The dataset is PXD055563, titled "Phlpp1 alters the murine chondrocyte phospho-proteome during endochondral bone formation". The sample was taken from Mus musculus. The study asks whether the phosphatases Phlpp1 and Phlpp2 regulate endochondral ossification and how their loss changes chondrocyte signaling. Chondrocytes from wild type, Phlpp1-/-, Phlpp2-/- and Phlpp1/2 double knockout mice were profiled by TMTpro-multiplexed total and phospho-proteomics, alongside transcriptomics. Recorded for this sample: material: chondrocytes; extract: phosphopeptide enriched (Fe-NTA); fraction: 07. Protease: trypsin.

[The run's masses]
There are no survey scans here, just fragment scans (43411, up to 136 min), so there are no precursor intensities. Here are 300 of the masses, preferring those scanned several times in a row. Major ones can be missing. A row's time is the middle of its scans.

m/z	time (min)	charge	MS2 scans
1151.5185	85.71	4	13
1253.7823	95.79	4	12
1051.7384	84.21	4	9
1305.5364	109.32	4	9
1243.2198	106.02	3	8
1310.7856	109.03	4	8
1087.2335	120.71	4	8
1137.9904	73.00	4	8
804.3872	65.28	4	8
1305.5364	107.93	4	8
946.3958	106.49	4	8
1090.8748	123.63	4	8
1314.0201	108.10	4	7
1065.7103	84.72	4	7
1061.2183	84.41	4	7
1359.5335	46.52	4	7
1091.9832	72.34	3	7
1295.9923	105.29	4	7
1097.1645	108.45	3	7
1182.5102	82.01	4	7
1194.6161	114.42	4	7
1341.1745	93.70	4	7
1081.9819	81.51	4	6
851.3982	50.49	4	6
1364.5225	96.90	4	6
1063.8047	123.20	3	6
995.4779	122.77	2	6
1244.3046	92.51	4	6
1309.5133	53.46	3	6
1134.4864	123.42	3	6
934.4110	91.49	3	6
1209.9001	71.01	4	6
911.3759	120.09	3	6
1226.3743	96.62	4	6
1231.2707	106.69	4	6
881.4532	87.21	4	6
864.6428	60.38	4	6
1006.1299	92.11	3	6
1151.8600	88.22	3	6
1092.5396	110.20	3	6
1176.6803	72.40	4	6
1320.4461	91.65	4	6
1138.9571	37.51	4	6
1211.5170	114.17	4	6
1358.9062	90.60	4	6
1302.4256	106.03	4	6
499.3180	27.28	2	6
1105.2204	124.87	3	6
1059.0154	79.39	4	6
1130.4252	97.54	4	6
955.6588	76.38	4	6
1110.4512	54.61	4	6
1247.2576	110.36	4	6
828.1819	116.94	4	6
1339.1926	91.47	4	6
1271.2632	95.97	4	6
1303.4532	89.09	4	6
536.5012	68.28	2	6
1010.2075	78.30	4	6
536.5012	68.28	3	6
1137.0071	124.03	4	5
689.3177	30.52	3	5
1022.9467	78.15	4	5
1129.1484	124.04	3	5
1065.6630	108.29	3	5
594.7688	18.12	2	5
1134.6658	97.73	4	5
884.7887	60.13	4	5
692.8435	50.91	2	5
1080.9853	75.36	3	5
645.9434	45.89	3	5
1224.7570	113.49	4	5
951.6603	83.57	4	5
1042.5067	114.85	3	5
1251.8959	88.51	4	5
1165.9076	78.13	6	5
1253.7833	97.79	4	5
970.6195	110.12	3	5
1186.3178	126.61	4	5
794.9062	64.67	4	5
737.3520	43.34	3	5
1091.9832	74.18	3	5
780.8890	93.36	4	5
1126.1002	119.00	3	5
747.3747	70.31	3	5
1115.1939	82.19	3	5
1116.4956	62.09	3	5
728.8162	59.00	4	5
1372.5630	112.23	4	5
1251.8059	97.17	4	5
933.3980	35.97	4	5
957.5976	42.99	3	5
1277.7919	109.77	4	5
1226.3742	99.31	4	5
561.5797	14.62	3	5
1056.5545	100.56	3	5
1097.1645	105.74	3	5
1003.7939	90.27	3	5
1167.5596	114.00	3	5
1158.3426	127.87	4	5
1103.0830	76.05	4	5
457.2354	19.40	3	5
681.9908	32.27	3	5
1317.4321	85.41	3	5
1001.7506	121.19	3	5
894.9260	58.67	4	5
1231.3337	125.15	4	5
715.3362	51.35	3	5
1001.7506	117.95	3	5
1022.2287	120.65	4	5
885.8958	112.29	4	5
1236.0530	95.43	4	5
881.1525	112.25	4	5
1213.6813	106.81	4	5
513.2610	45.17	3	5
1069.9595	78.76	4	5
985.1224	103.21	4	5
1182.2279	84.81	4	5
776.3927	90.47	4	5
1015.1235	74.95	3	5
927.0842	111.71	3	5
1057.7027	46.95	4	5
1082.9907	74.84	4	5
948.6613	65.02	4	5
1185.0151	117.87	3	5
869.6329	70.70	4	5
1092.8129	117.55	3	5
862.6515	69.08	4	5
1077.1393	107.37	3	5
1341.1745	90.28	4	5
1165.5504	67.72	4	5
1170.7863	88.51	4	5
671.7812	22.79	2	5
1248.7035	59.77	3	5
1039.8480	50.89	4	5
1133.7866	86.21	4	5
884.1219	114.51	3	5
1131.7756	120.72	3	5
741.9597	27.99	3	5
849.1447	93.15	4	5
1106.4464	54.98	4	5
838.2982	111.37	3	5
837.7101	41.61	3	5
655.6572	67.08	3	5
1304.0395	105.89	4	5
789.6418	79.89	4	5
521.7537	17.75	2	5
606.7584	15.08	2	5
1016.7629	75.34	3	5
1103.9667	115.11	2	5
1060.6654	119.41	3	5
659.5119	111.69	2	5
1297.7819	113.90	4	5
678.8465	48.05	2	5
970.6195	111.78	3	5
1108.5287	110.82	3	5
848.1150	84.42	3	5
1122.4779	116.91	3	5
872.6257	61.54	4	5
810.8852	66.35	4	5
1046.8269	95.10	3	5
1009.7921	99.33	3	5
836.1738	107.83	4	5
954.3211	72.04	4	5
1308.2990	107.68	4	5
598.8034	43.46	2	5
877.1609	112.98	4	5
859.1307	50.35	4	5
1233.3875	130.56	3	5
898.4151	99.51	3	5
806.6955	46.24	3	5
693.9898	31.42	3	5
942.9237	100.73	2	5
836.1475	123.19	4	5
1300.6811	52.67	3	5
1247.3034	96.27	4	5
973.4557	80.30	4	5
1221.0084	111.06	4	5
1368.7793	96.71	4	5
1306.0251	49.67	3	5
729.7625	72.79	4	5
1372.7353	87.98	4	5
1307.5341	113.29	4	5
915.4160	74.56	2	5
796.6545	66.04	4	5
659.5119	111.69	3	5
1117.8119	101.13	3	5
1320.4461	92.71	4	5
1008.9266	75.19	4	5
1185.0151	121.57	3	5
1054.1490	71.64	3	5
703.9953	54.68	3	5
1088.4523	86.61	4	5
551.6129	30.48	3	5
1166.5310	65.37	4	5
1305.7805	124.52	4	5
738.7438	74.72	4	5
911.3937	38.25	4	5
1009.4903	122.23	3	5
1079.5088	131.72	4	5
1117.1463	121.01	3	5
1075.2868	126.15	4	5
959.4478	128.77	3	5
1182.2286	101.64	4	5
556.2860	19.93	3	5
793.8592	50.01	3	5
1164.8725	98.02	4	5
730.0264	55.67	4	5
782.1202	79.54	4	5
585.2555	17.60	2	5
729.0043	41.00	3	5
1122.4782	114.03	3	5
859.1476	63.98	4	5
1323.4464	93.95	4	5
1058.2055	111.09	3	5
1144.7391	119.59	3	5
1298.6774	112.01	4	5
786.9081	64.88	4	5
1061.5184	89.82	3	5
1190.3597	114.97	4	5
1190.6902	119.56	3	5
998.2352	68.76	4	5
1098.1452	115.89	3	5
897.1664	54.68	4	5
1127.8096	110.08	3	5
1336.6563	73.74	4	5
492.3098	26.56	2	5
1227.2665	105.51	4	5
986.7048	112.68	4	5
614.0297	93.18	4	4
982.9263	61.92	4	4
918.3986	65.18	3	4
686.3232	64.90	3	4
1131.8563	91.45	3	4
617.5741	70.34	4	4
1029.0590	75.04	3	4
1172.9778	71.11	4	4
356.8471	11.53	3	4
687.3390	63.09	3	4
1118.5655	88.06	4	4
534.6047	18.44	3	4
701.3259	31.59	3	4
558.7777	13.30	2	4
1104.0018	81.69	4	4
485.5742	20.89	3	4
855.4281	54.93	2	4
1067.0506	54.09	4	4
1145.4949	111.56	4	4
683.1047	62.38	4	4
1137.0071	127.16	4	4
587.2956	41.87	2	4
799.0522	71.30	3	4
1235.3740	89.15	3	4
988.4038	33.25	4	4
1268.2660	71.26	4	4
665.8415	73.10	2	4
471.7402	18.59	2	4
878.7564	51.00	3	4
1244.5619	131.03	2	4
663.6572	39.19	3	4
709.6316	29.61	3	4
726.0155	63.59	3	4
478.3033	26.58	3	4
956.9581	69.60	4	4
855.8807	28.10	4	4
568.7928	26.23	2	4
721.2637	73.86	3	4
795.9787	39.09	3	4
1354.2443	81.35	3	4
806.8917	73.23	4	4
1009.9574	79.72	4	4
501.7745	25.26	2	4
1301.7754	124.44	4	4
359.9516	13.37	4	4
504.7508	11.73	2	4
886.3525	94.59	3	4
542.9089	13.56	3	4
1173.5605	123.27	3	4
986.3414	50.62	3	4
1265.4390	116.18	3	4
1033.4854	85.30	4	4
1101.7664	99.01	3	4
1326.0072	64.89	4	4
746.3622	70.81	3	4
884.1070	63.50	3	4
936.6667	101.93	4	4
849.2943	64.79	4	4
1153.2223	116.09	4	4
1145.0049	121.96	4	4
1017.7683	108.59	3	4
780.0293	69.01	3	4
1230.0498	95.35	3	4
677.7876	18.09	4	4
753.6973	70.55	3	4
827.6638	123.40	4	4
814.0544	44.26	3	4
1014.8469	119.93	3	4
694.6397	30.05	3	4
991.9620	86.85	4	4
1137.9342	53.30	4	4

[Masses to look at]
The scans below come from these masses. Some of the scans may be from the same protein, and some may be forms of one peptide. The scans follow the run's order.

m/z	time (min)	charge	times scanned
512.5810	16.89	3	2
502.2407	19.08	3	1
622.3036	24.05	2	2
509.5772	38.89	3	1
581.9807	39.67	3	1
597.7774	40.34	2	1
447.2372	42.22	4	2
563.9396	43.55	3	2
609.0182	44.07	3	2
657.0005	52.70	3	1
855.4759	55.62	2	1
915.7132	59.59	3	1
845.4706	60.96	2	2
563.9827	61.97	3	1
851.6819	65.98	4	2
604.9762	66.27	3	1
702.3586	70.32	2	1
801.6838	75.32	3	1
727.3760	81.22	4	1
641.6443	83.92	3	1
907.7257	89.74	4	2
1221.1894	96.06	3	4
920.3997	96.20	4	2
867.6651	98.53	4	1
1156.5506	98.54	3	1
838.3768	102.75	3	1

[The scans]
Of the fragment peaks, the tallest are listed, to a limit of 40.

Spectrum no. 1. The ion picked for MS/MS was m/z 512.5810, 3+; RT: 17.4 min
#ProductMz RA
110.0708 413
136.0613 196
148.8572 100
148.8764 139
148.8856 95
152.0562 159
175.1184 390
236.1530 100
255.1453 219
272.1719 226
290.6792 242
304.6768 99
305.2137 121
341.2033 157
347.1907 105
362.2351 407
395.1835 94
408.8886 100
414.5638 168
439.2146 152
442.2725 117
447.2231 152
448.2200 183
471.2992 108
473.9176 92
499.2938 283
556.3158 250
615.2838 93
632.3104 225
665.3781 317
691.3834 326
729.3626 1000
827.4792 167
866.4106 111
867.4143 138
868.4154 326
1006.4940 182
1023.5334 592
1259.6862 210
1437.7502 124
Assigned peaks:
175.1184 → y1 +R
632.3104 → y5
729.3626 → y6 +P
442.2725 → b1 +[TMTpro]-H
615.2838 → y5-NH3
304.6768 → b3-H3PO4^2
395.1835 → b4-H2O^2
110.0708 → immonium H
305.2137 → cleaved tag
First choice: [TMTpro]-HS[Phospho]PTPQQSNR
ID confidence: 0.95

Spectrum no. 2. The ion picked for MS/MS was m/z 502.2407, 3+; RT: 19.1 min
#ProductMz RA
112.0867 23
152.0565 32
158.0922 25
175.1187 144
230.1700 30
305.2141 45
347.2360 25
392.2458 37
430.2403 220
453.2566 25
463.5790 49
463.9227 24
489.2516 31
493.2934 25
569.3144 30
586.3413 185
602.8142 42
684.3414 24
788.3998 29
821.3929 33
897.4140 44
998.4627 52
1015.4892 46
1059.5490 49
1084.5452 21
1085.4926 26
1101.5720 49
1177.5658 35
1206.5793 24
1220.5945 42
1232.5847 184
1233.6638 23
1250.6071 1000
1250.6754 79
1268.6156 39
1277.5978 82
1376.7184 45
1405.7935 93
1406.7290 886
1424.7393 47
Assigned peaks:
175.1187 → y1 +R
430.2403 → y4 +PSA
586.3413 → y5 +R
788.3998 → y7 +SD
392.2458 → b1 +[TMTpro]-S
493.2934 → b2 +T
158.0922 → y1-NH3
569.3144 → y5-NH3
684.3414 → y6-NH3
1015.4892 → y10-H3PO4
821.3929 → b6-H3PO4
489.2516 → b7-H3PO4^2
112.0867 → immonium R-NH3
305.2141 → cleaved tag
First choice: [TMTpro]-STGS[Phospho]SDRPSAR
ID confidence: 0.90
Close rivals: [TMTpro]-STGSS[Phospho]DRPSAR [0.05]

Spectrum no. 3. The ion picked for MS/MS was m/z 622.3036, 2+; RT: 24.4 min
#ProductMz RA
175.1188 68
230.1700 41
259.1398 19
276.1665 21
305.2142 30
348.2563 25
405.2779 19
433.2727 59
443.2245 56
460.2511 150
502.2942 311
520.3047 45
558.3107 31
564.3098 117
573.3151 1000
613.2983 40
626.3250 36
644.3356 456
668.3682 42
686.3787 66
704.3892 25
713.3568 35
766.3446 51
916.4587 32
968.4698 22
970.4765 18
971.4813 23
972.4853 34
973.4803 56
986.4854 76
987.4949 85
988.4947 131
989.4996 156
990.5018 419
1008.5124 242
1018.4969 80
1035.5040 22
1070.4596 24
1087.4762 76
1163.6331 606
Assigned peaks:
175.1188 → y1 +R
276.1665 → y2 +T
460.2511 → y4 +PS
644.3356 → y6 +PS
433.2727 → b1 +[TMTpro]-Q
259.1398 → y2-NH3
443.2245 → y4-NH3
626.3250 → y6-H2O
713.3568 → y7-H3PO4
502.2942 → b2-H3PO4
686.3787 → b4-H3PO4
766.3446 → b4-H2O
405.2779 → a1
573.3151 → precursor-H3PO4^2
613.2983 → precursor-H2O^2
305.2142 → cleaved tag
First choice: [TMTpro]-QS[Phospho]PSPSTR
ID confidence: 0.95

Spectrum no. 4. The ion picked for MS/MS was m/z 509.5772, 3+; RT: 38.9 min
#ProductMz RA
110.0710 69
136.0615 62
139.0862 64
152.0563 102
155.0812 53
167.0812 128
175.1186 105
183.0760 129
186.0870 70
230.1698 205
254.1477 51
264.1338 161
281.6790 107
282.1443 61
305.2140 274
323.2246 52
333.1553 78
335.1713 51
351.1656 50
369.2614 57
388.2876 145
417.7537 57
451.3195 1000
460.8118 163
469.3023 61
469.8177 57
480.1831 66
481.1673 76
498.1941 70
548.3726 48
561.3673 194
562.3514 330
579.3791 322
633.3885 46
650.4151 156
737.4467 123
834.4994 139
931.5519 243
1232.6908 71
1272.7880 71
Assigned peaks:
451.3195 → y1 +K[TMTpro]
579.3791 → y2 +Q
650.4151 → y3 +A
737.4467 → y4 +S
834.4994 → y5 +P
417.7537 → y5^2
931.5519 → y6 +P
561.3673 → y2-H2O
562.3514 → y2-NH3
281.6790 → y2-NH3^2
633.3885 → y3-NH3
183.0760 → b2-H2O
498.1941 → b5-H3PO4
186.0870 → internal-AN
264.1338 → internal-PPS-H2O
282.1443 → internal-PPS
305.2140 → cleaved tag
First choice: [Acetyl]-SANNS[Phospho]PPSAQK[TMTpro]
ID confidence: 0.65
Close rivals: [Acetyl]-S[Phospho]ANNSPPSAQK[TMTpro] [0.35]

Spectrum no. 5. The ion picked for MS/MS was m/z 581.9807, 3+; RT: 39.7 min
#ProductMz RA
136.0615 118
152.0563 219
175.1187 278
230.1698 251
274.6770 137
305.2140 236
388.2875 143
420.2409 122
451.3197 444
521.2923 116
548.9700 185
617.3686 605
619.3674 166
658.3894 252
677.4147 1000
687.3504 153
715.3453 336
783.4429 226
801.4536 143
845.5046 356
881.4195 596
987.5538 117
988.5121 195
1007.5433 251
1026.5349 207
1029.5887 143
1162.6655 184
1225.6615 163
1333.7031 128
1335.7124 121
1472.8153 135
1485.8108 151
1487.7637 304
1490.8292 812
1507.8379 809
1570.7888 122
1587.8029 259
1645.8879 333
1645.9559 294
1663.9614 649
Assigned peaks:
451.3197 → y1 +K[TMTpro]
677.4147 → y3 +PE
845.5046 → y5 +PA
1029.5887 → y7 +PS
274.6770 → b2^2 +[TMTpro]-SR
715.3453 → b3 +S[Phospho]
617.3686 → b3-H3PO4
801.4536 → b5-H3PO4
881.4195 → b5-H2O
687.3504 → a3
305.2140 → cleaved tag
First choice: [TMTpro]-SRS[Phospho]PSPAPEK[TMTpro]
ID confidence: 0.95

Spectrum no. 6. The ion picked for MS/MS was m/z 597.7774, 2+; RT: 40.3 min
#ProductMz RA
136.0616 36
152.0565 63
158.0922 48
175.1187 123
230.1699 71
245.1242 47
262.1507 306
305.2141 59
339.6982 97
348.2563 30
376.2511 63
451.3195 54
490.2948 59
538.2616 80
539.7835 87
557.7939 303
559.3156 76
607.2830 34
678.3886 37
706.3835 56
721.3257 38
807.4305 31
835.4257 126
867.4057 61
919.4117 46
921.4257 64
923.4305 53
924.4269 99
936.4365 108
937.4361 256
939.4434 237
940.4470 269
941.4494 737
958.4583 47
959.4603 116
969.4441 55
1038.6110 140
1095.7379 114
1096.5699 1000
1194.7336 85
Assigned peaks:
175.1187 → y1 +R
262.1507 → y2 +S
538.2616 → y4 +FE
376.2511 → b1 +[TMTpro]-A
490.2948 → b2 +N
158.0922 → y1-NH3
245.1242 → y2-NH3
607.2830 → y5-H3PO4
721.3257 → y6-H3PO4
559.3156 → b3-H3PO4
706.3835 → b4-H3PO4
835.4257 → b5-H3PO4
348.2563 → a1
305.2141 → cleaved tag
First choice: [TMTpro]-ANS[Phospho]FESR
ID confidence: 0.99

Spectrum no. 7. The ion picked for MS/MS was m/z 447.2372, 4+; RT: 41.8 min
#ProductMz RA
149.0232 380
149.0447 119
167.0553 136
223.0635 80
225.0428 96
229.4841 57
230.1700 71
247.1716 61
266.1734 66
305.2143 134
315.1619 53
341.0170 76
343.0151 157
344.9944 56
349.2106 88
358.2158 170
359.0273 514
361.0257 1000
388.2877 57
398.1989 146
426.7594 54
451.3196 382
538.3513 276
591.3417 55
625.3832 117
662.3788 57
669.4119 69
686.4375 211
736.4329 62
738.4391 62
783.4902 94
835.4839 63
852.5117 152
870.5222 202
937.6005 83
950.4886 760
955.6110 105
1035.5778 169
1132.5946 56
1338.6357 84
Assigned peaks:
451.3196 → y1 +K[TMTpro]
538.3513 → y2 +S
625.3832 → y3 +S
686.4375 → b3-H3PO4
783.4902 → b4-H3PO4
950.4886 → b5-H3PO4
305.2143 → cleaved tag
First choice: [TMTpro]-RRS[Phospho]PS[Phospho]LSSK[TMTpro]
ID confidence: 0.80
Close rivals: [TMTpro]-RRS[Phospho]PSLS[Phospho]SK[TMTpro] [0.20]

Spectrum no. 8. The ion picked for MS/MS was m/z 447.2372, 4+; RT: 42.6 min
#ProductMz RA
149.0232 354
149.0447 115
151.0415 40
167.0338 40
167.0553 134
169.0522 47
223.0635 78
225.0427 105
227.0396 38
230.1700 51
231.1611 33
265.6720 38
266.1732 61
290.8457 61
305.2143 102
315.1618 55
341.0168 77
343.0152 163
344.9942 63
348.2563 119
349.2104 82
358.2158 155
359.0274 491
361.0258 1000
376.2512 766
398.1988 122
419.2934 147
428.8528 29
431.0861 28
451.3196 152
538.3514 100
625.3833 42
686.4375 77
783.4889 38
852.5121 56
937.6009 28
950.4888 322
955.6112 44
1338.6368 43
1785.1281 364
Assigned peaks:
451.3196 → y1 +K[TMTpro]
538.3514 → y2 +S
625.3833 → y3 +S
231.1611 → b1^2 +[TMTpro]-R
686.4375 → b3-H3PO4
783.4889 → b4-H3PO4
950.4888 → b5-H3PO4
305.2143 → cleaved tag
First choice: [TMTpro]-RRS[Phospho]PS[Phospho]LSSK[TMTpro]
ID confidence: 0.90

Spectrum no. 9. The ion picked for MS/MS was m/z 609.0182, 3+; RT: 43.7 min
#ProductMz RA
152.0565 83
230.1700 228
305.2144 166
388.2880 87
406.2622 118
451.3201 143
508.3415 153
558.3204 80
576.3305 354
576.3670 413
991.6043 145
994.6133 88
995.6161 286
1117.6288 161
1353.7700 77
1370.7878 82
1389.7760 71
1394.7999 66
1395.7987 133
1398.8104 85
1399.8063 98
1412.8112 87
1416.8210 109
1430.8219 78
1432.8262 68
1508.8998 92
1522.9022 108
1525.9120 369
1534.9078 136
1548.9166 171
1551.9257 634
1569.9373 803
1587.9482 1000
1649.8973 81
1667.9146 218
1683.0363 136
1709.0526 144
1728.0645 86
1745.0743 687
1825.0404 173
Assigned peaks:
451.3201 → y1 +K[TMTpro]
508.3415 → y2 +G
576.3670 → y5^2 +PNK[TMTpro]
406.2622 → b1 +[TMTpro]-T
576.3305 → b3-H3PO4
1825.0404 → precursor
305.2144 → cleaved tag
First choice: [TMTpro]-TTS[Phospho]PNK[TMTpro]GK[TMTpro]
ID confidence: 0.75
Close rivals: [TMTpro]-TT[Phospho]SPNK[TMTpro]GK[TMTpro] [0.10]

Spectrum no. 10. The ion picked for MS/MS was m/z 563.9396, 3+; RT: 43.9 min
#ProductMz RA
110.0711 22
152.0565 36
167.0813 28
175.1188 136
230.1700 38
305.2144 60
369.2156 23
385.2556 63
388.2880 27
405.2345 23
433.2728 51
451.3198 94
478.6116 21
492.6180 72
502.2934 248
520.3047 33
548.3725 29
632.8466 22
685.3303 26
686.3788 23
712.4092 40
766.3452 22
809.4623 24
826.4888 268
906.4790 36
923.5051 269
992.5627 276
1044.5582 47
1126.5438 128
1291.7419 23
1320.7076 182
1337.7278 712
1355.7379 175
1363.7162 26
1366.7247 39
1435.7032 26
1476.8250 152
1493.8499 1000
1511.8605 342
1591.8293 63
Assigned peaks:
175.1188 → y1 +R
385.2556 → y3 +PI
826.4888 → y7
433.2728 → b1 +[TMTpro]-Q
712.4092 → y6-NH3
809.4623 → y7-NH3
405.2345 → y7-NH3^2
992.5627 → y9-H3PO4
502.2934 → b2-H3PO4
766.3452 → b4-H3PO4
305.2144 → cleaved tag
First choice: [TMTpro]-QS[Phospho]PS[Phospho]PSTRPIR
ID confidence: 0.99

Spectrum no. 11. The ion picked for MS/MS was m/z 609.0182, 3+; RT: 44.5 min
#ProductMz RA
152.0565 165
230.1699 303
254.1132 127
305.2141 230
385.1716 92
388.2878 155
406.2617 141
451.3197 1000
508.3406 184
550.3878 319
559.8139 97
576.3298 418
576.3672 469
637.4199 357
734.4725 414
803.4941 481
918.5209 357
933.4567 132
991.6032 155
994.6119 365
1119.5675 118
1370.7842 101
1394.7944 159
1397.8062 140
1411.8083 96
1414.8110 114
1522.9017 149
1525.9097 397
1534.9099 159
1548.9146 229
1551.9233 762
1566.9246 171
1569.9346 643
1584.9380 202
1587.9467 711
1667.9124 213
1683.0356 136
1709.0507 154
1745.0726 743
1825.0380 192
Assigned peaks:
451.3197 → y1 +K[TMTpro]
508.3406 → y2 +G
576.3672 → y5^2 +PNK[TMTpro]
406.2617 → b1 +[TMTpro]-T
576.3298 → b3-H3PO4
1825.0380 → precursor
305.2141 → cleaved tag
First choice: [TMTpro]-TTS[Phospho]PNK[TMTpro]GK[TMTpro]
ID confidence: 0.80
Close rivals: [TMTpro]-TT[Phospho]SPNK[TMTpro]GK[TMTpro] [0.15]

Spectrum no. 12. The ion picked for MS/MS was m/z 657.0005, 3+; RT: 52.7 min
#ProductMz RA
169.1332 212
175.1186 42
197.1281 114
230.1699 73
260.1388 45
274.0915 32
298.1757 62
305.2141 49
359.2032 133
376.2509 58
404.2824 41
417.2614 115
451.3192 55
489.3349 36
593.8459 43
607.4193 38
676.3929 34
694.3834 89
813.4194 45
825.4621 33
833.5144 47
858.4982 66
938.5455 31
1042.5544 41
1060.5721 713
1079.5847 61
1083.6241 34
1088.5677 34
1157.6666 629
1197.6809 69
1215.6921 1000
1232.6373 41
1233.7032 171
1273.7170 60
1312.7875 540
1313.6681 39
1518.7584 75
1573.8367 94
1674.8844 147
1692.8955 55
Assigned peaks:
175.1186 → y1 +R
404.2824 → b1 +[TMTpro]-V
1232.6373 → b9
858.4982 → b7-H3PO4
305.2141 → cleaved tag
First choice: [TMTpro]-VSGLAGS[Phospho]IYREFER as its M+1 isotope
ID confidence: 0.20
Close rivals: [TMTpro]-VS[Phospho]GLAGSIYREFER as its M+1 isotope [0.10]; something else [0.70]

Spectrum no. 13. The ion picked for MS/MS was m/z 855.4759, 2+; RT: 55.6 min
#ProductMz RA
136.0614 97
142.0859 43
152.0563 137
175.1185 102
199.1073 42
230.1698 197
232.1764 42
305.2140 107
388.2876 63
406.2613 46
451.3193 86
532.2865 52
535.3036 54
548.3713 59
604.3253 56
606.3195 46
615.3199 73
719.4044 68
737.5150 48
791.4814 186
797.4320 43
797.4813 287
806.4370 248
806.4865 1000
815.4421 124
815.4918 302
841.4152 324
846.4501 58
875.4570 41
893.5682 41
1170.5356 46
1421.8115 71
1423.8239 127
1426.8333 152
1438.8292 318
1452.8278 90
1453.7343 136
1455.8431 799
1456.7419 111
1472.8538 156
Assigned peaks:
175.1185 → y1 +R
606.3195 → y6
719.4044 → y7 +I
806.4370 → y8 +S
737.5150 → b1 +[TMTpro]-K[TMTpro]
875.4570 → y9-H3PO4
893.5682 → b3-H3PO4
806.4865 → precursor-H3PO4^2
305.2140 → cleaved tag
First choice: [TMTpro]-K[TMTpro]S[Phospho]SISSISGR
ID confidence: 0.85
Close rivals: [TMTpro]-K[TMTpro]SS[Phospho]ISSISGR [0.15]

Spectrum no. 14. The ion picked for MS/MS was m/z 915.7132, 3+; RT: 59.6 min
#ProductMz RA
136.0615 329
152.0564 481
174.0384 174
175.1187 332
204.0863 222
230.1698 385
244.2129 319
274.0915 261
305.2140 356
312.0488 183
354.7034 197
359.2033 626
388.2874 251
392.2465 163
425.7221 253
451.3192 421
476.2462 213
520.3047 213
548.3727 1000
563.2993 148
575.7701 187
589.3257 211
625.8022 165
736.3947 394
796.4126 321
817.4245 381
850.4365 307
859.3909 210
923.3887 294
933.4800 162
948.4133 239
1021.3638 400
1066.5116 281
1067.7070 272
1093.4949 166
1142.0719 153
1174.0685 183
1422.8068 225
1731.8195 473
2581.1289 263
Assigned peaks:
175.1187 → y1 +R
359.2033 → y3 +PS
1021.3638 → y9
392.2465 → b1 +[TMTpro]-S
520.3047 → b2 +Q
948.4133 → b5 +S[Phospho]FN
923.3887 → y9-H3PO4
1093.4949 → y11-H3PO4
589.3257 → b3-H3PO4
736.3947 → b4-H3PO4
850.4365 → b5-H3PO4
1066.5116 → b7-H3PO4
305.2140 → cleaved tag
First choice: [TMTpro]-SQS[Phospho]FNTDTTTSGISSM[Oxidation]SSS[Phospho]PSR
ID confidence: 0.60
Close rivals: [TMTpro]-SQS[Phospho]FNTDTTTSGISSM[Oxidation]S[Phospho]SSPSR [0.10]; [TMTpro]-SQS[Phospho]FNTDTTTSGISSM[Oxidation]SS[Phospho]SPSR [0.10]; something else [0.20]

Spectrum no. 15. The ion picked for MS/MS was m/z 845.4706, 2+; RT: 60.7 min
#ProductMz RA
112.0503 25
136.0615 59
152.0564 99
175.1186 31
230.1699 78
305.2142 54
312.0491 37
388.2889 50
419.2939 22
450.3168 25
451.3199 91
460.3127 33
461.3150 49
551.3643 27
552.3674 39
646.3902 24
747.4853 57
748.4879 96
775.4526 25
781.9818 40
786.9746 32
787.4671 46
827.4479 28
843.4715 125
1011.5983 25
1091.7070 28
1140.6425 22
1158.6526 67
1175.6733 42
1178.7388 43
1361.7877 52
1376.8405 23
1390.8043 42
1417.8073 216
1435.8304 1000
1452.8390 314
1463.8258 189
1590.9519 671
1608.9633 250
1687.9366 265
Assigned peaks:
451.3199 → y1 +K[TMTpro]
552.3674 → y2 +T
748.4879 → y4 +PV
461.3150 → b1 +[TMTpro]-R
775.4526 → b3 +WQ
305.2142 → cleaved tag
First choice: [TMTpro]-RWQS[Phospho]PVTK[TMTpro]
ID confidence: 0.90

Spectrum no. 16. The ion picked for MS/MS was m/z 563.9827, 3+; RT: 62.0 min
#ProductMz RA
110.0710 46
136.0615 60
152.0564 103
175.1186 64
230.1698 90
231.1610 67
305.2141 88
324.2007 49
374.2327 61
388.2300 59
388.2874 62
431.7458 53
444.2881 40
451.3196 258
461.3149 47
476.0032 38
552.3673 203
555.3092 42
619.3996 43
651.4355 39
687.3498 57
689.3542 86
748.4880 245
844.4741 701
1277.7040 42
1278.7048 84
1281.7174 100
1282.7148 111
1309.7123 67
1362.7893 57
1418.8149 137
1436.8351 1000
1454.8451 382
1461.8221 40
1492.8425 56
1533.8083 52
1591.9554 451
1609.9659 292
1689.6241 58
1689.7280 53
The same neutral mass as scan 15, in a different charge state. Shared peaks include that scan's b1, y1, y2 and y4.
Assigned peaks:
451.3196 → y1 +K[TMTpro]
552.3673 → y2 +T
651.4355 → y3 +V
748.4880 → y4 +P
461.3149 → b1 +[TMTpro]-R
231.1610 → b1^2
324.2007 → b2^2 +W
388.2300 → b3^2 +Q
844.4741 → b4-H3PO4
619.3996 → a2
305.2141 → cleaved tag
First choice: [TMTpro]-RWQS[Phospho]PVTK[TMTpro]
ID confidence: 0.99

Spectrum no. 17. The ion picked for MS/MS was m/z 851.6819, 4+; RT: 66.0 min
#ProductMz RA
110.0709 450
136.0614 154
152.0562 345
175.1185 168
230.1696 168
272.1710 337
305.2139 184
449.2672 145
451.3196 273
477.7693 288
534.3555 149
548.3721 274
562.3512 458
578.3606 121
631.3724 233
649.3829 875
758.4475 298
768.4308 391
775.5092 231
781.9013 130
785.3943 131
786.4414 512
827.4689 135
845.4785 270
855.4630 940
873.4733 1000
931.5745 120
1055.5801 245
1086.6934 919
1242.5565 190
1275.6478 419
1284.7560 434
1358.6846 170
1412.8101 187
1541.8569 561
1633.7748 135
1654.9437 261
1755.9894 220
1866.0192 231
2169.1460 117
Assigned peaks:
175.1185 → y1 +R
272.1710 → y2 +P
775.5092 → y4 +AK[TMTpro]
1086.6934 → y7 +PTL
449.2672 → b2 +[TMTpro]-SG
562.3512 → b3 +I
649.3829 → b4 +S
786.4414 → b5 +H
873.4733 → b6 +S
1275.6478 → b10
578.3606 → y8-H3PO4^2
1284.7560 → y9-H3PO4
1412.8101 → y10-H3PO4
1541.8569 → y11-H3PO4
1654.9437 → y12-H3PO4
1755.9894 → y13-H3PO4
631.3724 → b4-H2O
768.4308 → b5-H2O
855.4630 → b6-H2O
477.7693 → b7-H2O^2
1055.5801 → b8-H2O
1358.6846 → b11-CH4SO
1633.7748 → b13-H2O
534.3555 → a3
758.4475 → a5
845.4785 → a6
110.0709 → immonium H
305.2139 → cleaved tag
First choice: [TMTpro]-SGISHSVTSDM[Oxidation]QTIEQES[Phospho]PTLAK[TMTpro]PR
ID confidence: 0.99

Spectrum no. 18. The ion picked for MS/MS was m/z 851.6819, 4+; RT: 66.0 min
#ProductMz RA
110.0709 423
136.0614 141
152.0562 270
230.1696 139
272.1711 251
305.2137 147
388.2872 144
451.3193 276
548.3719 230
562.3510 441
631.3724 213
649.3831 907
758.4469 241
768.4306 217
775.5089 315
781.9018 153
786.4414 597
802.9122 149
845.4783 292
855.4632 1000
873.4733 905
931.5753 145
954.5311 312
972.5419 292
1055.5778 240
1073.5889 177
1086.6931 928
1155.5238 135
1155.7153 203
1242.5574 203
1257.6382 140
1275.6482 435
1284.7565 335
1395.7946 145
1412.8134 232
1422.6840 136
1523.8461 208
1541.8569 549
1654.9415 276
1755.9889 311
The same precursor as scan 17 and at about the same time. Shared peaks include that scan's b3, b4, b5, b6, b10, y2, y4 and y7.
Assigned peaks:
272.1711 → y2 +PR
775.5089 → y4 +AK[TMTpro]
1086.6931 → y7 +PTL
562.3510 → b3 +[TMTpro]-SGI
649.3831 → b4 +S
786.4414 → b5 +H
873.4733 → b6 +S
972.5419 → b7 +V
1073.5889 → b8 +T
1275.6482 → b10 +SD
1422.6840 → b11 +M[Oxidation]
1155.7153 → y8-H3PO4
1284.7565 → y9-H3PO4
1412.8134 → y10-H3PO4
1541.8569 → y11-H3PO4
1654.9415 → y12-H3PO4
1755.9889 → y13-H3PO4
631.3724 → b4-H2O
768.4306 → b5-H2O
855.4632 → b6-H2O
954.5311 → b7-H2O
1055.5778 → b8-H2O
1257.6382 → b10-H2O
758.4469 → a5
845.4783 → a6
110.0709 → immonium H
305.2137 → cleaved tag
First choice: [TMTpro]-SGISHSVTSDM[Oxidation]QTIEQES[Phospho]PTLAK[TMTpro]PR
ID confidence: 0.99

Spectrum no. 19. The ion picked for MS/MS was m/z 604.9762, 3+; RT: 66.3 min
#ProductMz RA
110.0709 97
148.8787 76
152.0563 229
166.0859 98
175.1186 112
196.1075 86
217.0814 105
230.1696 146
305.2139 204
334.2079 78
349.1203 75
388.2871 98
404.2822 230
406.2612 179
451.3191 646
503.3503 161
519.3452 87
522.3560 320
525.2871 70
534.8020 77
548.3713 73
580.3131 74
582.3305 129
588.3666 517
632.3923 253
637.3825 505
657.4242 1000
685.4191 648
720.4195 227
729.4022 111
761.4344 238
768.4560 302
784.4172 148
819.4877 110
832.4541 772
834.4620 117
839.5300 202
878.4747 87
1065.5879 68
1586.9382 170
Assigned peaks:
451.3191 → y1 +K[TMTpro]
522.3560 → y2 +A
637.3825 → y3 +D
784.4172 → y4 +M[Oxidation]
406.2612 → b1 +[TMTpro]-T
519.3452 → b2 +I
720.4195 → y4-CH4SO
819.4877 → y5-CH4SO
588.3666 → b3-H3PO4
685.4191 → b4-H3PO4
832.4541 → b5-H3PO4
305.2139 → cleaved tag
First choice: [TMTpro]-TIS[Phospho]PM[Oxidation]VM[Oxidation]DAK[TMTpro]
ID confidence: 0.99

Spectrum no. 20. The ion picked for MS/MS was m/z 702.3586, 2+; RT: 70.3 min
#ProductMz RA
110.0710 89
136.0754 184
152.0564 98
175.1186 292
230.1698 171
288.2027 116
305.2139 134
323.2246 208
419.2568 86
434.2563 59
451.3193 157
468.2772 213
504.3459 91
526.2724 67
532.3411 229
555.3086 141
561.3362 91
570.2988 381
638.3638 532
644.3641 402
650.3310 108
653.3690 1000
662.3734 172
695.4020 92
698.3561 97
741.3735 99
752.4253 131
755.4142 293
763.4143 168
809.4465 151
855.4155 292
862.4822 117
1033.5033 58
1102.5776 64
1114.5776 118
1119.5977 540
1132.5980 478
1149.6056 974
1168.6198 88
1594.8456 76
Assigned peaks:
175.1186 → y1 +R
288.2027 → y2 +L
434.2563 → b1 +[TMTpro]-E
650.3310 → b3 +ES
763.4143 → b4 +I
862.4822 → b5 +V
653.3690 → precursor-H3PO4^2
305.2139 → cleaved tag
First choice: [TMTpro]-EESIVSS[Phospho]LR
ID confidence: 0.50
Close rivals: [TMTpro]-EESIVS[Phospho]SLR [0.35]; something else [0.15]

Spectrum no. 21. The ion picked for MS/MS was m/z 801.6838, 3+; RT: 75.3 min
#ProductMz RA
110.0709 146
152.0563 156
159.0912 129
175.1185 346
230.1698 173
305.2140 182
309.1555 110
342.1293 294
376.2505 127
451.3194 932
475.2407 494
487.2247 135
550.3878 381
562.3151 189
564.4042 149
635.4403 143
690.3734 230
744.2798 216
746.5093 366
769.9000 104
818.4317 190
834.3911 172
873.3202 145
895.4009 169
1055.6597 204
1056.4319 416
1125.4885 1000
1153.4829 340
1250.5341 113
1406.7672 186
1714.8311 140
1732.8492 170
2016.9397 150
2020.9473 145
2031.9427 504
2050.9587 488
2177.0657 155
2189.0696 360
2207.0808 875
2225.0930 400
Assigned peaks:
175.1185 → y1 +R
475.2407 → y3 +YH
834.3911 → y6 +LMD
110.0709 → immonium H
305.2140 → cleaved tag
First choice: [TMTpro]-S[Phospho]S[Phospho]ISSISGRDDLMDYHR
ID confidence: 0.10
Close rivals: [TMTpro]-S[Phospho]SISS[Phospho]ISGRDDLMDYHR [0.05]; [TMTpro]-S[Phospho]SIS[Phospho]SISGRDDLMDYHR [0.05]; [TMTpro]-SS[Phospho]ISS[Phospho]ISGRDDLMDYHR [0.05]; something else [0.75]

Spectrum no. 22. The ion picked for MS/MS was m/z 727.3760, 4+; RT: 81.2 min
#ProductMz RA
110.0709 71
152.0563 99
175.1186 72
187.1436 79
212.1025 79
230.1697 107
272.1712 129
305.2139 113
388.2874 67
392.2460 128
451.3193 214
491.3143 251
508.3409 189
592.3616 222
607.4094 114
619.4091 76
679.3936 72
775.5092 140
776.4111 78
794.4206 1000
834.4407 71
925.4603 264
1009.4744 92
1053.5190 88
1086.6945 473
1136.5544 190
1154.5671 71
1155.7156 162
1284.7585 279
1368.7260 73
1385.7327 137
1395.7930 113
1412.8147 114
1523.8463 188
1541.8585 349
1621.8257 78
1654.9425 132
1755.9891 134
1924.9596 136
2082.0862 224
Compared with scan 17, the neutral mass is about 497.22 Da lighter. Shared peaks include scan 17's y1, y2, y4 and y7.
Assigned peaks:
175.1186 → y1 +R
272.1712 → y2 +P
775.5092 → y4 +AK[TMTpro]
1086.6945 → y7 +PTL
392.2460 → b1 +[TMTpro]-S
491.3143 → b2 +V
592.3616 → b3 +T
679.3936 → b4 +S
794.4206 → b5 +D
925.4603 → b6 +M
1053.5190 → b7 +Q
1154.5671 → b8 +T
1155.7156 → y8-H3PO4
1284.7585 → y9-H3PO4
1412.8147 → y10-H3PO4
1541.8585 → y11-H3PO4
1621.8257 → y11-H2O
1654.9425 → y12-H3PO4
1755.9891 → y13-H3PO4
776.4111 → b5-H2O
1136.5544 → b8-H2O
305.2139 → cleaved tag
First choice: [TMTpro]-SVTSDMQTIEQES[Phospho]PTLAK[TMTpro]PR
ID confidence: 0.99

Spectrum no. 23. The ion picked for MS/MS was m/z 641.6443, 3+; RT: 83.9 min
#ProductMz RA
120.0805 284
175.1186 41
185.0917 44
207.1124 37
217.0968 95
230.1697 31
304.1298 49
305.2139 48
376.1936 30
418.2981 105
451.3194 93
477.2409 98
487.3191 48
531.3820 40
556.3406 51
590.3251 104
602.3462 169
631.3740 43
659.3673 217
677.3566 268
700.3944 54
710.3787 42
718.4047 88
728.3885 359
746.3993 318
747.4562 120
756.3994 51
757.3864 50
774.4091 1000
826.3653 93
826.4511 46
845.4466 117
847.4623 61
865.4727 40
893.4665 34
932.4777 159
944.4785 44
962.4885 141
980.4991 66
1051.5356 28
Assigned peaks:
175.1186 → y1 +R
376.1936 → y3 +NS
477.2409 → y4 +T
590.3251 → y5 +L
677.3566 → y6 +S
774.4091 → y7 +P
845.4466 → y8 +A
932.4777 → y9 +S
418.2981 → b1 +[TMTpro]-L
756.3994 → y7-H2O
757.3864 → y7-NH3
487.3191 → b2-H2O
602.3462 → b3-H2O
659.3673 → b4-H2O
746.3993 → b5-H3PO4
826.3653 → b5-H2O
893.4665 → b6-H3PO4
980.4991 → b7-H3PO4
1051.5356 → b8-H3PO4
185.0917 → internal-PS
120.0805 → immonium F
305.2139 → cleaved tag
First choice: [TMTpro]-LSN[Deamidated]GS[Phospho]FSAPSLTNSR
ID confidence: 0.90

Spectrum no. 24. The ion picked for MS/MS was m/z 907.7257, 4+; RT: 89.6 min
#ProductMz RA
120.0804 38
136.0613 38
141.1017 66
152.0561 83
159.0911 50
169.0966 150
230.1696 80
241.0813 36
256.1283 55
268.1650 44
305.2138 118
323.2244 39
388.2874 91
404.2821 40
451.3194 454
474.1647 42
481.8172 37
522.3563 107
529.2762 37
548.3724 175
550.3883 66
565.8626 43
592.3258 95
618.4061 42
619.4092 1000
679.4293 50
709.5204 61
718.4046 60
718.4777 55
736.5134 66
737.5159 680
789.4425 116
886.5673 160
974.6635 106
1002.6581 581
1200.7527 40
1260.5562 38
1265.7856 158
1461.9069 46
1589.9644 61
Assigned peaks:
451.3194 → y1 +K[TMTpro]
522.3563 → y2 +A
619.4092 → y3 +P
718.4777 → y4 +V
886.5673 → y6 +PA
737.5159 → b1 +[TMTpro]-K[TMTpro]
1002.6581 → b4 +PPA
1265.7856 → b7-H3PO4
1461.9069 → b9-H3PO4
1589.9644 → b10-H3PO4
709.5204 → a1
974.6635 → a4
141.1017 → internal-PA-CO
169.0966 → internal-PA
268.1650 → internal-PAV
159.0911 → immonium W
305.2138 → cleaved tag
First choice: [TMTpro]-K[TMTpro]PPAPPS[Phospho]PVQSQSPSTNWS[Phospho]PAVPAK[TMTpro]
ID confidence: 0.40
Close rivals: [TMTpro]-K[TMTpro]PPAPPS[Phospho]PVQSQS[Phospho]PSTNWSPAVPAK[TMTpro] [0.25]; [TMTpro]-K[TMTpro]PPAPPS[Phospho]PVQS[Phospho]QSPSTNWSPAVPAK[TMTpro] [0.05]; [TMTpro]-K[TMTpro]PPAPPS[Phospho]PVQSQSPS[Phospho]TNWSPAVPAK[TMTpro] [0.05]; something else [0.25]

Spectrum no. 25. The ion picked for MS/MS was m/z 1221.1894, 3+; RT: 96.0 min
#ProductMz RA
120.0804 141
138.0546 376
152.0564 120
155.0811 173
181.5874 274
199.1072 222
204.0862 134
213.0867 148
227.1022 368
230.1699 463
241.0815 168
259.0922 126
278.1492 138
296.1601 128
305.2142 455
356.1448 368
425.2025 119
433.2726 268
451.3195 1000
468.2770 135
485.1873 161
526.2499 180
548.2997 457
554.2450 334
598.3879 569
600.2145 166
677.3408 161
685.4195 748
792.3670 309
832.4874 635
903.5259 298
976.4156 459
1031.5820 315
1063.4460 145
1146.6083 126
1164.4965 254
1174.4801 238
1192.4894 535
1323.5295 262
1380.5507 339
Assigned peaks:
451.3195 → y1 +K[TMTpro]
598.3879 → y2 +F
685.4195 → y3 +S
832.4874 → y4 +F
903.5259 → y5 +A
1031.5820 → y7 +GA
1146.6083 → y8 +D
433.2726 → b1 +[TMTpro]-Q
548.2997 → b2 +D
677.3408 → b3 +E
792.3670 → b4 +D
976.4156 → b6-H3PO4
1063.4460 → b7-H3PO4
1192.4894 → b8-H3PO4
1323.5295 → b9-H3PO4
1380.5507 → b10-H3PO4
155.0811 → internal-GP
199.1072 → internal-PT
227.1022 → internal-EP
241.0815 → internal-EE-H2O
259.0922 → internal-EE
278.1492 → internal-PPT-H2O
296.1601 → internal-PPT
356.1448 → internal-EEP
425.2025 → internal-PPTE
485.1873 → internal-EEPE
554.2450 → internal-PPTEE
600.2145 → internal-PEEED
120.0804 → immonium F
305.2142 → cleaved tag
First choice: [TMTpro]-QDEDS[Phospho]DSEMGPPTEEPEEEDGAAFSFK[TMTpro]
ID confidence: 0.85
Close rivals: [TMTpro]-QDEDSDS[Phospho]EMGPPTEEPEEEDGAAFSFK[TMTpro] [0.10]

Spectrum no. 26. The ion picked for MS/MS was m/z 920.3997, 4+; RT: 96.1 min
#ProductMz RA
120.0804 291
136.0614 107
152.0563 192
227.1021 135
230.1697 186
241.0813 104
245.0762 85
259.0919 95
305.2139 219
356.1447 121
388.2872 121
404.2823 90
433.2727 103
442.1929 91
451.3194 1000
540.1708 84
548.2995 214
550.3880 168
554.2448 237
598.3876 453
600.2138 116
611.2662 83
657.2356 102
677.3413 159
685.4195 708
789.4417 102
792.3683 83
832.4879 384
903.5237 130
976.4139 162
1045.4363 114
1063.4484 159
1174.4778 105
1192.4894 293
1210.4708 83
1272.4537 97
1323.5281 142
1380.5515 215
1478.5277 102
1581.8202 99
Assigned peaks:
451.3194 → y1 +K[TMTpro]
598.3876 → y2 +F
685.4195 → y3 +S
832.4879 → y4 +F
903.5237 → y5 +A
433.2727 → b1 +[TMTpro]-Q
548.2995 → b2 +D
677.3413 → b3 +E
792.3683 → b4 +D
1478.5277 → b10
976.4139 → b6-H3PO4
1063.4484 → b7-H3PO4
1192.4894 → b8-H3PO4
1272.4537 → b8-H2O
1323.5281 → b9-H3PO4
1380.5515 → b10-H3PO4
227.1021 → internal-EP
241.0813 → internal-EE-H2O
245.0762 → internal-DE
259.0919 → internal-EE
356.1447 → internal-EEP
554.2448 → internal-PTEEP
600.2138 → internal-PEEED
657.2356 → internal-PEEEDG
120.0804 → immonium F
305.2139 → cleaved tag
First choice: [TMTpro]-QDEDS[Phospho]DSEMGP[Oxidation]PTEEPEEEDGAAFSFK[TMTpro] as its M+1 isotope
ID confidence: 0.30
Close rivals: [TMTpro]-QDEDS[Phospho]DSEMGPP[Oxidation]TEEPEEEDGAAFSFK[TMTpro] as its M+1 isotope [0.30]; [TMTpro]-QDEDS[Phospho]DSEMGPPTEEP[Oxidation]EEEDGAAFSFK[TMTpro] as its M+1 isotope [0.30]

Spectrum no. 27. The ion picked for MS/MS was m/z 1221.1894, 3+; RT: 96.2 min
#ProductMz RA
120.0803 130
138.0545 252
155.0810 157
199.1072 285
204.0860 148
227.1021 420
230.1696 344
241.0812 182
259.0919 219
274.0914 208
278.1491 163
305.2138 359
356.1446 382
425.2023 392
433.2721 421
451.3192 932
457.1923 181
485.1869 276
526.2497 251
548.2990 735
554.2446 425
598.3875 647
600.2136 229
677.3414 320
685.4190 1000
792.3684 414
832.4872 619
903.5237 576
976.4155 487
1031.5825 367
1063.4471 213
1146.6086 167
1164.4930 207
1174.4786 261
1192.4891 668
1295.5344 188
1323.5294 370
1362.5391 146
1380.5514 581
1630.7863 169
The same precursor as scan 25 and at about the same time. Recurring here: scan 25's b4, y1, y2, y3, y4, y5, y7 and y8.
Assigned peaks:
451.3192 → y1 +K[TMTpro]
598.3875 → y2 +F
685.4190 → y3 +S
832.4872 → y4 +F
903.5237 → y5 +A
1031.5825 → y7 +GA
1146.6086 → y8 +D
1630.7863 → y12
433.2721 → b1 +[TMTpro]-Q
548.2990 → b2 +D
677.3414 → b3 +E
792.3684 → b4 +D
976.4155 → b6-H3PO4
1063.4471 → b7-H3PO4
1192.4891 → b8-H3PO4
1323.5294 → b9-H3PO4
1380.5514 → b10-H3PO4
155.0810 → internal-GP
199.1072 → internal-PT
227.1021 → internal-EP
241.0812 → internal-EE-H2O
259.0919 → internal-EE
356.1446 → internal-EEP
425.2023 → internal-PPTE
457.1923 → internal-PTEE
485.1869 → internal-EEPE
554.2446 → internal-PPTEE
600.2136 → internal-PEEED
120.0803 → immonium F
305.2138 → cleaved tag
First choice: [TMTpro]-QDEDS[Phospho]DSEMGPPTEEPEEEDGAAFSFK[TMTpro]
ID confidence: 0.80
Close rivals: [TMTpro]-QDEDSDS[Phospho]EMGPPTEEPEEEDGAAFSFK[TMTpro] [0.20]

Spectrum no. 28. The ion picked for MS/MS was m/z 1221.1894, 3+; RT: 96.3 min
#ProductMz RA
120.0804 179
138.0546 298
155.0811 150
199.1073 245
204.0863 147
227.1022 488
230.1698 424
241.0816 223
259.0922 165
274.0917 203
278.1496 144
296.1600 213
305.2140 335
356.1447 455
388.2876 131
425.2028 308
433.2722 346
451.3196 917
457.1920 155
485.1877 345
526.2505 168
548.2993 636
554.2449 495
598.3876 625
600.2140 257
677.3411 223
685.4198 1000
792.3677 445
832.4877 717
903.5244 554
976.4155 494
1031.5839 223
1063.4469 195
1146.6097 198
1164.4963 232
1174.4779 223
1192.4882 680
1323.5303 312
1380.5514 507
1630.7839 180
Same precursor as scan 25 and at about the same time. Shared peaks include that scan's b4, y1, y2, y3, y4, y5, y7 and y8.
Assigned peaks:
451.3196 → y1 +K[TMTpro]
598.3876 → y2 +F
685.4198 → y3 +S
832.4877 → y4 +F
903.5244 → y5 +A
1031.5839 → y7 +GA
1146.6097 → y8 +D
1630.7839 → y12
433.2722 → b1 +[TMTpro]-Q
548.2993 → b2 +D
677.3411 → b3 +E
792.3677 → b4 +D
976.4155 → b6-H3PO4
1063.4469 → b7-H3PO4
1192.4882 → b8-H3PO4
1323.5303 → b9-H3PO4
1380.5514 → b10-H3PO4
155.0811 → internal-GP
199.1073 → internal-PT
227.1022 → internal-EP
241.0816 → internal-EE-H2O
259.0922 → internal-EE
278.1496 → internal-PPT-H2O
296.1600 → internal-PPT
356.1447 → internal-EEP
425.2028 → internal-PPTE
457.1920 → internal-PTEE
485.1877 → internal-EEPE
554.2449 → internal-PPTEE
600.2140 → internal-PEEED
120.0804 → immonium F
305.2140 → cleaved tag
First choice: [TMTpro]-QDEDS[Phospho]DSEMGPPTEEPEEEDGAAFSFK[TMTpro]
ID confidence: 0.80
Close rivals: [TMTpro]-QDEDSDS[Phospho]EMGPPTEEPEEEDGAAFSFK[TMTpro] [0.15]

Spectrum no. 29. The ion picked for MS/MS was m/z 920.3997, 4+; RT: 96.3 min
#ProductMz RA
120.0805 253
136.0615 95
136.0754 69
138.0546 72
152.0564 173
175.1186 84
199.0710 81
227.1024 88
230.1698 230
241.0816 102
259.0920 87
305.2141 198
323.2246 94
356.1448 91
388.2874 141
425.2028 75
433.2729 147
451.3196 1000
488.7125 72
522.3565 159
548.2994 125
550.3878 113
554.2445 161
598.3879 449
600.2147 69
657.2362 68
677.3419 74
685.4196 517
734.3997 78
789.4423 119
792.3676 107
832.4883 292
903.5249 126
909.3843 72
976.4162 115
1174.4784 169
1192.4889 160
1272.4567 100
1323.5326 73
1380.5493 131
Assigned peaks:
451.3196 → y1 +K[TMTpro]
598.3879 → y2 +F
685.4196 → y3 +S
832.4883 → y4 +F
903.5249 → y5 +A
433.2729 → b1 +[TMTpro]-Q
548.2994 → b2 +D
677.3419 → b3 +E
792.3676 → b4 +D
976.4162 → b6-H3PO4
1192.4889 → b8-H3PO4
1272.4567 → b8-H2O
1323.5326 → b9-H3PO4
1380.5493 → b10-H3PO4
227.1024 → internal-EP
241.0816 → internal-EE-H2O
259.0920 → internal-EE
356.1448 → internal-EEP
554.2445 → internal-PTEEP
600.2147 → internal-PEEED
657.2362 → internal-PEEEDG
120.0805 → immonium F
305.2141 → cleaved tag
First choice: [TMTpro]-QDEDS[Phospho]DSEMGP[Oxidation]PTEEPEEEDGAAFSFK[TMTpro] as its M+1 isotope
ID confidence: 0.30
Close rivals: [TMTpro]-QDEDS[Phospho]DSEMGPP[Oxidation]TEEPEEEDGAAFSFK[TMTpro] as its M+1 isotope [0.30]; [TMTpro]-QDEDS[Phospho]DSEMGPPTEEP[Oxidation]EEEDGAAFSFK[TMTpro] as its M+1 isotope [0.30]

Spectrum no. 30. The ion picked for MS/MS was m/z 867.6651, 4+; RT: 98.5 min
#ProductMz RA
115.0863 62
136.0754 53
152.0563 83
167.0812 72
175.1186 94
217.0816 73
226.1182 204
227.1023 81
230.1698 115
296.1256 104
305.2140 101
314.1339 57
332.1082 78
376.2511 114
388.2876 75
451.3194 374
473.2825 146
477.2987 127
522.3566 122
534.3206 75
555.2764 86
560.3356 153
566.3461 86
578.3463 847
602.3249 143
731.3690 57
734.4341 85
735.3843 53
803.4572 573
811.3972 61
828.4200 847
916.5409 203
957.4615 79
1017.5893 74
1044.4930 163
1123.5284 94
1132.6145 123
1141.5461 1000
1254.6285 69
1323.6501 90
Assigned peaks:
175.1186 → y1 +R
473.2825 → y4 +ALN
602.3249 → y5 +E
731.3690 → y6 +E
828.4200 → y7 +P
957.4615 → y8 +E
1044.4930 → y9 +S
1141.5461 → y10 +P
1254.6285 → y11 +L
376.2511 → b1 +[TMTpro]-A
477.2987 → b2 +T
578.3463 → b3 +T
803.4572 → b5 +PQ
916.5409 → b6 +L
1017.5893 → b7 +T
1132.6145 → b8 +D
811.3972 → y7-NH3
1123.5284 → y10-H2O
1323.6501 → y12-H3PO4
560.3356 → b3-H2O
217.0816 → internal-TD
226.1182 → internal-PQ
227.1023 → internal-EP
296.1256 → internal-PSE-H2O
314.1339 → internal-PSE
332.1082 → internal-SED
555.2764 → internal-PQLTD
305.2140 → cleaved tag
First choice: [TMTpro]-ATTPQLTDVSEDLDQQS[Phospho]LPSEPEEALNR
ID confidence: 0.80
Close rivals: [TMTpro]-ATTPQLTDVS[Phospho]EDLDQQSLPSEPEEALNR [0.20]

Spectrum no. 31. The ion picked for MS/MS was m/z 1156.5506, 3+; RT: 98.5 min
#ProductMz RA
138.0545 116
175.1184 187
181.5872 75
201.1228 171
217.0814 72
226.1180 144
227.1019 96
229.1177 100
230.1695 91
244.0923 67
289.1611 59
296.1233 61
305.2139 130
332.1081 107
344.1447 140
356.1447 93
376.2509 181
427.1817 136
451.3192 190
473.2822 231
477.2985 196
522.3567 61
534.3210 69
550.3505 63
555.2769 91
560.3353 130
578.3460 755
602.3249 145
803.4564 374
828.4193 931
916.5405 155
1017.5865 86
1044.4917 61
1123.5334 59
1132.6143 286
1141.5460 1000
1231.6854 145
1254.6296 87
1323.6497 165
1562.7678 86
Assigned peaks:
175.1184 → y1 +R
289.1611 → y2 +N
473.2822 → y4 +AL
602.3249 → y5 +E
828.4193 → y7 +PE
1044.4917 → y9 +SE
1141.5460 → y10 +P
1254.6296 → y11 +L
376.2509 → b1 +[TMTpro]-A
477.2985 → b2 +T
578.3460 → b3 +T
803.4564 → b5 +PQ
916.5405 → b6 +L
1017.5865 → b7 +T
1132.6143 → b8 +D
1231.6854 → b9 +V
1123.5334 → y10-H2O
1323.6497 → y12-H3PO4
560.3353 → b3-H2O
550.3505 → a3
201.1228 → internal-DL-CO
217.0814 → internal-TD
226.1180 → internal-PQ
227.1019 → internal-EP
229.1177 → internal-DL
244.0923 → internal-DQ
332.1081 → internal-SED
344.1447 → internal-DLD
356.1447 → internal-EPE
427.1817 → internal-PEEA
555.2769 → internal-PQLTD
305.2139 → cleaved tag
First choice: [TMTpro]-ATTPQLTDVSEDLDQQS[Phospho]LPSEPEEALNR
ID confidence: 0.98

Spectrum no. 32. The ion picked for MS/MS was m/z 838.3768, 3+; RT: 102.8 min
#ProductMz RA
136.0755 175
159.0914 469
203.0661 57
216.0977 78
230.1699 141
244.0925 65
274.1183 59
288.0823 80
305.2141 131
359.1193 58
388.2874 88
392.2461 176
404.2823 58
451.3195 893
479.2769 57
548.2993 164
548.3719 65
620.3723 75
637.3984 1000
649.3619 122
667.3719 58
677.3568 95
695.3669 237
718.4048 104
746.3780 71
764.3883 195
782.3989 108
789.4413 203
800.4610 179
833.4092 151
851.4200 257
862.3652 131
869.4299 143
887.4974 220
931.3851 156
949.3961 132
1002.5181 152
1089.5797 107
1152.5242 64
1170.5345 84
Assigned peaks:
451.3195 → y1 +K[TMTpro]
637.3984 → y2 +W
800.4610 → y3 +Y
887.4974 → y4 +S
1002.5181 → y5 +D
392.2461 → b1 +[TMTpro]-S
479.2769 → b2 +S
620.3723 → y2-NH3
548.2993 → b3-H3PO4
695.3669 → b4-H3PO4
782.3989 → b5-H3PO4
862.3652 → b5-H2O
869.4299 → b6-H3PO4
949.3961 → b6-H2O
1170.5345 → b8-H3PO4
203.0661 → internal-DS
244.0925 → internal-DGA
274.1183 → internal-SW
288.0823 → internal-DDG
359.1193 → internal-DDGA
136.0755 → immonium Y
159.0914 → immonium W
305.2141 → cleaved tag
First choice: [TMTpro]-SSS[Phospho]FSSWDDGADSYWK[TMTpro]
ID confidence: 0.95

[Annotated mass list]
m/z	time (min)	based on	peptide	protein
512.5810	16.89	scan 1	[TMTpro]-HS[Phospho]PTPQQSNR	Srrm1
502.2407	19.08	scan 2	[TMTpro]-STGS[Phospho]SDRPSAR (site uncertain)	Arfgap3
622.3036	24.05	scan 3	[TMTpro]-QS[Phospho]PSPSTR	Srrm1
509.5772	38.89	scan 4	[Acetyl]-SANNS[Phospho]PPSAQK[TMTpro] (site uncertain)	Prkd3
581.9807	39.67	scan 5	[TMTpro]-SRS[Phospho]PSPAPEK[TMTpro]	Srrm1
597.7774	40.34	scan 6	[TMTpro]-ANS[Phospho]FESR	Rictor
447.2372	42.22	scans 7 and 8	[TMTpro]-RRS[Phospho]PS[Phospho]LSSK[TMTpro]	Srrm1
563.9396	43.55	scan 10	[TMTpro]-QS[Phospho]PS[Phospho]PSTRPIR	Srrm1
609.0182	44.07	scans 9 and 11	[TMTpro]-TTS[Phospho]PNK[TMTpro]GK[TMTpro] (site uncertain)	Csde1
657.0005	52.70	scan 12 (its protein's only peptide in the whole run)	[TMTpro]-VSGLAGS[Phospho]IYREFER as its M+1 isotope (only a guess)	Spag9 (or a close relative), if the peptide is right (rests on one peptide)
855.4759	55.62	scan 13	[TMTpro]-K[TMTpro]S[Phospho]SISSISGR (site uncertain)	Phldb2
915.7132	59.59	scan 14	[TMTpro]-SQS[Phospho]FNTDTTTSGISSM[Oxidation]SSS[Phospho]PSR (site uncertain)	Rictor
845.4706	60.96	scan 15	[TMTpro]-RWQS[Phospho]PVTK[TMTpro]	Srrm1
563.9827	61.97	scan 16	[TMTpro]-RWQS[Phospho]PVTK[TMTpro]	Srrm1
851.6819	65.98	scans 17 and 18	[TMTpro]-SGISHSVTSDM[Oxidation]QTIEQES[Phospho]PTLAK[TMTpro]PR	Arfgap3
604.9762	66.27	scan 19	[TMTpro]-TIS[Phospho]PM[Oxidation]VM[Oxidation]DAK[TMTpro]	Vcl
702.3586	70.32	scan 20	[TMTpro]-EESIVSS[Phospho]LR (site uncertain)	Arfgap3
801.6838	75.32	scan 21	[TMTpro]-S[Phospho]S[Phospho]ISSISGRDDLMDYHR (only a guess)	Phldb2, if the peptide is right
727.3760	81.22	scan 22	[TMTpro]-SVTSDMQTIEQES[Phospho]PTLAK[TMTpro]PR	Arfgap3
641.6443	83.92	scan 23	[TMTpro]-LSN[Deamidated]GS[Phospho]FSAPSLTNSR	Prkd3
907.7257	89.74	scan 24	[TMTpro]-K[TMTpro]PPAPPS[Phospho]PVQSQSPSTNWS[Phospho]PAVPAK[TMTpro] (only a guess)	Srrm1, if the peptide is right
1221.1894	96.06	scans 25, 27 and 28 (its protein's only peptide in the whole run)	[TMTpro]-QDEDS[Phospho]DSEMGPPTEEPEEEDGAAFSFK[TMTpro] (site uncertain)	Mxra7 (rests on one peptide)
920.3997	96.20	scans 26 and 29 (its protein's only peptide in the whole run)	[TMTpro]-QDEDS[Phospho]DSEMGP[Oxidation]PTEEPEEEDGAAFSFK[TMTpro] as its M+1 isotope (site uncertain)	Mxra7 (rests on one peptide)
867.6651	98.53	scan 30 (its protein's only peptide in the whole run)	[TMTpro]-ATTPQLTDVSEDLDQQS[Phospho]LPSEPEEALNR (site uncertain)	Retreg2 (rests on one peptide)
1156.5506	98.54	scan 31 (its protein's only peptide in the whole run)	[TMTpro]-ATTPQLTDVSEDLDQQS[Phospho]LPSEPEEALNR	Retreg2 (rests on one peptide)
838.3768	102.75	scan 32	[TMTpro]-SSS[Phospho]FSSWDDGADSYWK[TMTpro]	Arfgap3

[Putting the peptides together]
- Scans 1, 3, 5, 7, 8, 10, 15 and 16: 6 peptides of Serine/arginine repetitive matrix protein 1 (Srrm1, Q52KI8). These scans cover residues 207-216, 411-420, 547-554, 670-678 and 730-740 of its 946 residues. Scan 24 may belong here too.
- Scans 2, 17, 18, 20, 22 and 32: 5 peptides of ADP-ribosylation factor GTPase-activating protein 3 (Arfgap3, Q9D8S3). These scans cover residues 268-276, 314-338, 372-387 and 400-410 of its 523 residues.
- Scans 4 and 23: 2 peptides of Serine/threonine-protein kinase D3 (Prkd3, Q8K1Y2). These scans cover residues 2-12 and 40-54 of its 889 residues.
- Scans 6 and 14: 2 peptides of Rapamycin-insensitive companion of mTOR (Rictor, Q6QI06). These scans cover residues 1216-1237 and 1367-1373 of its 1708 residues.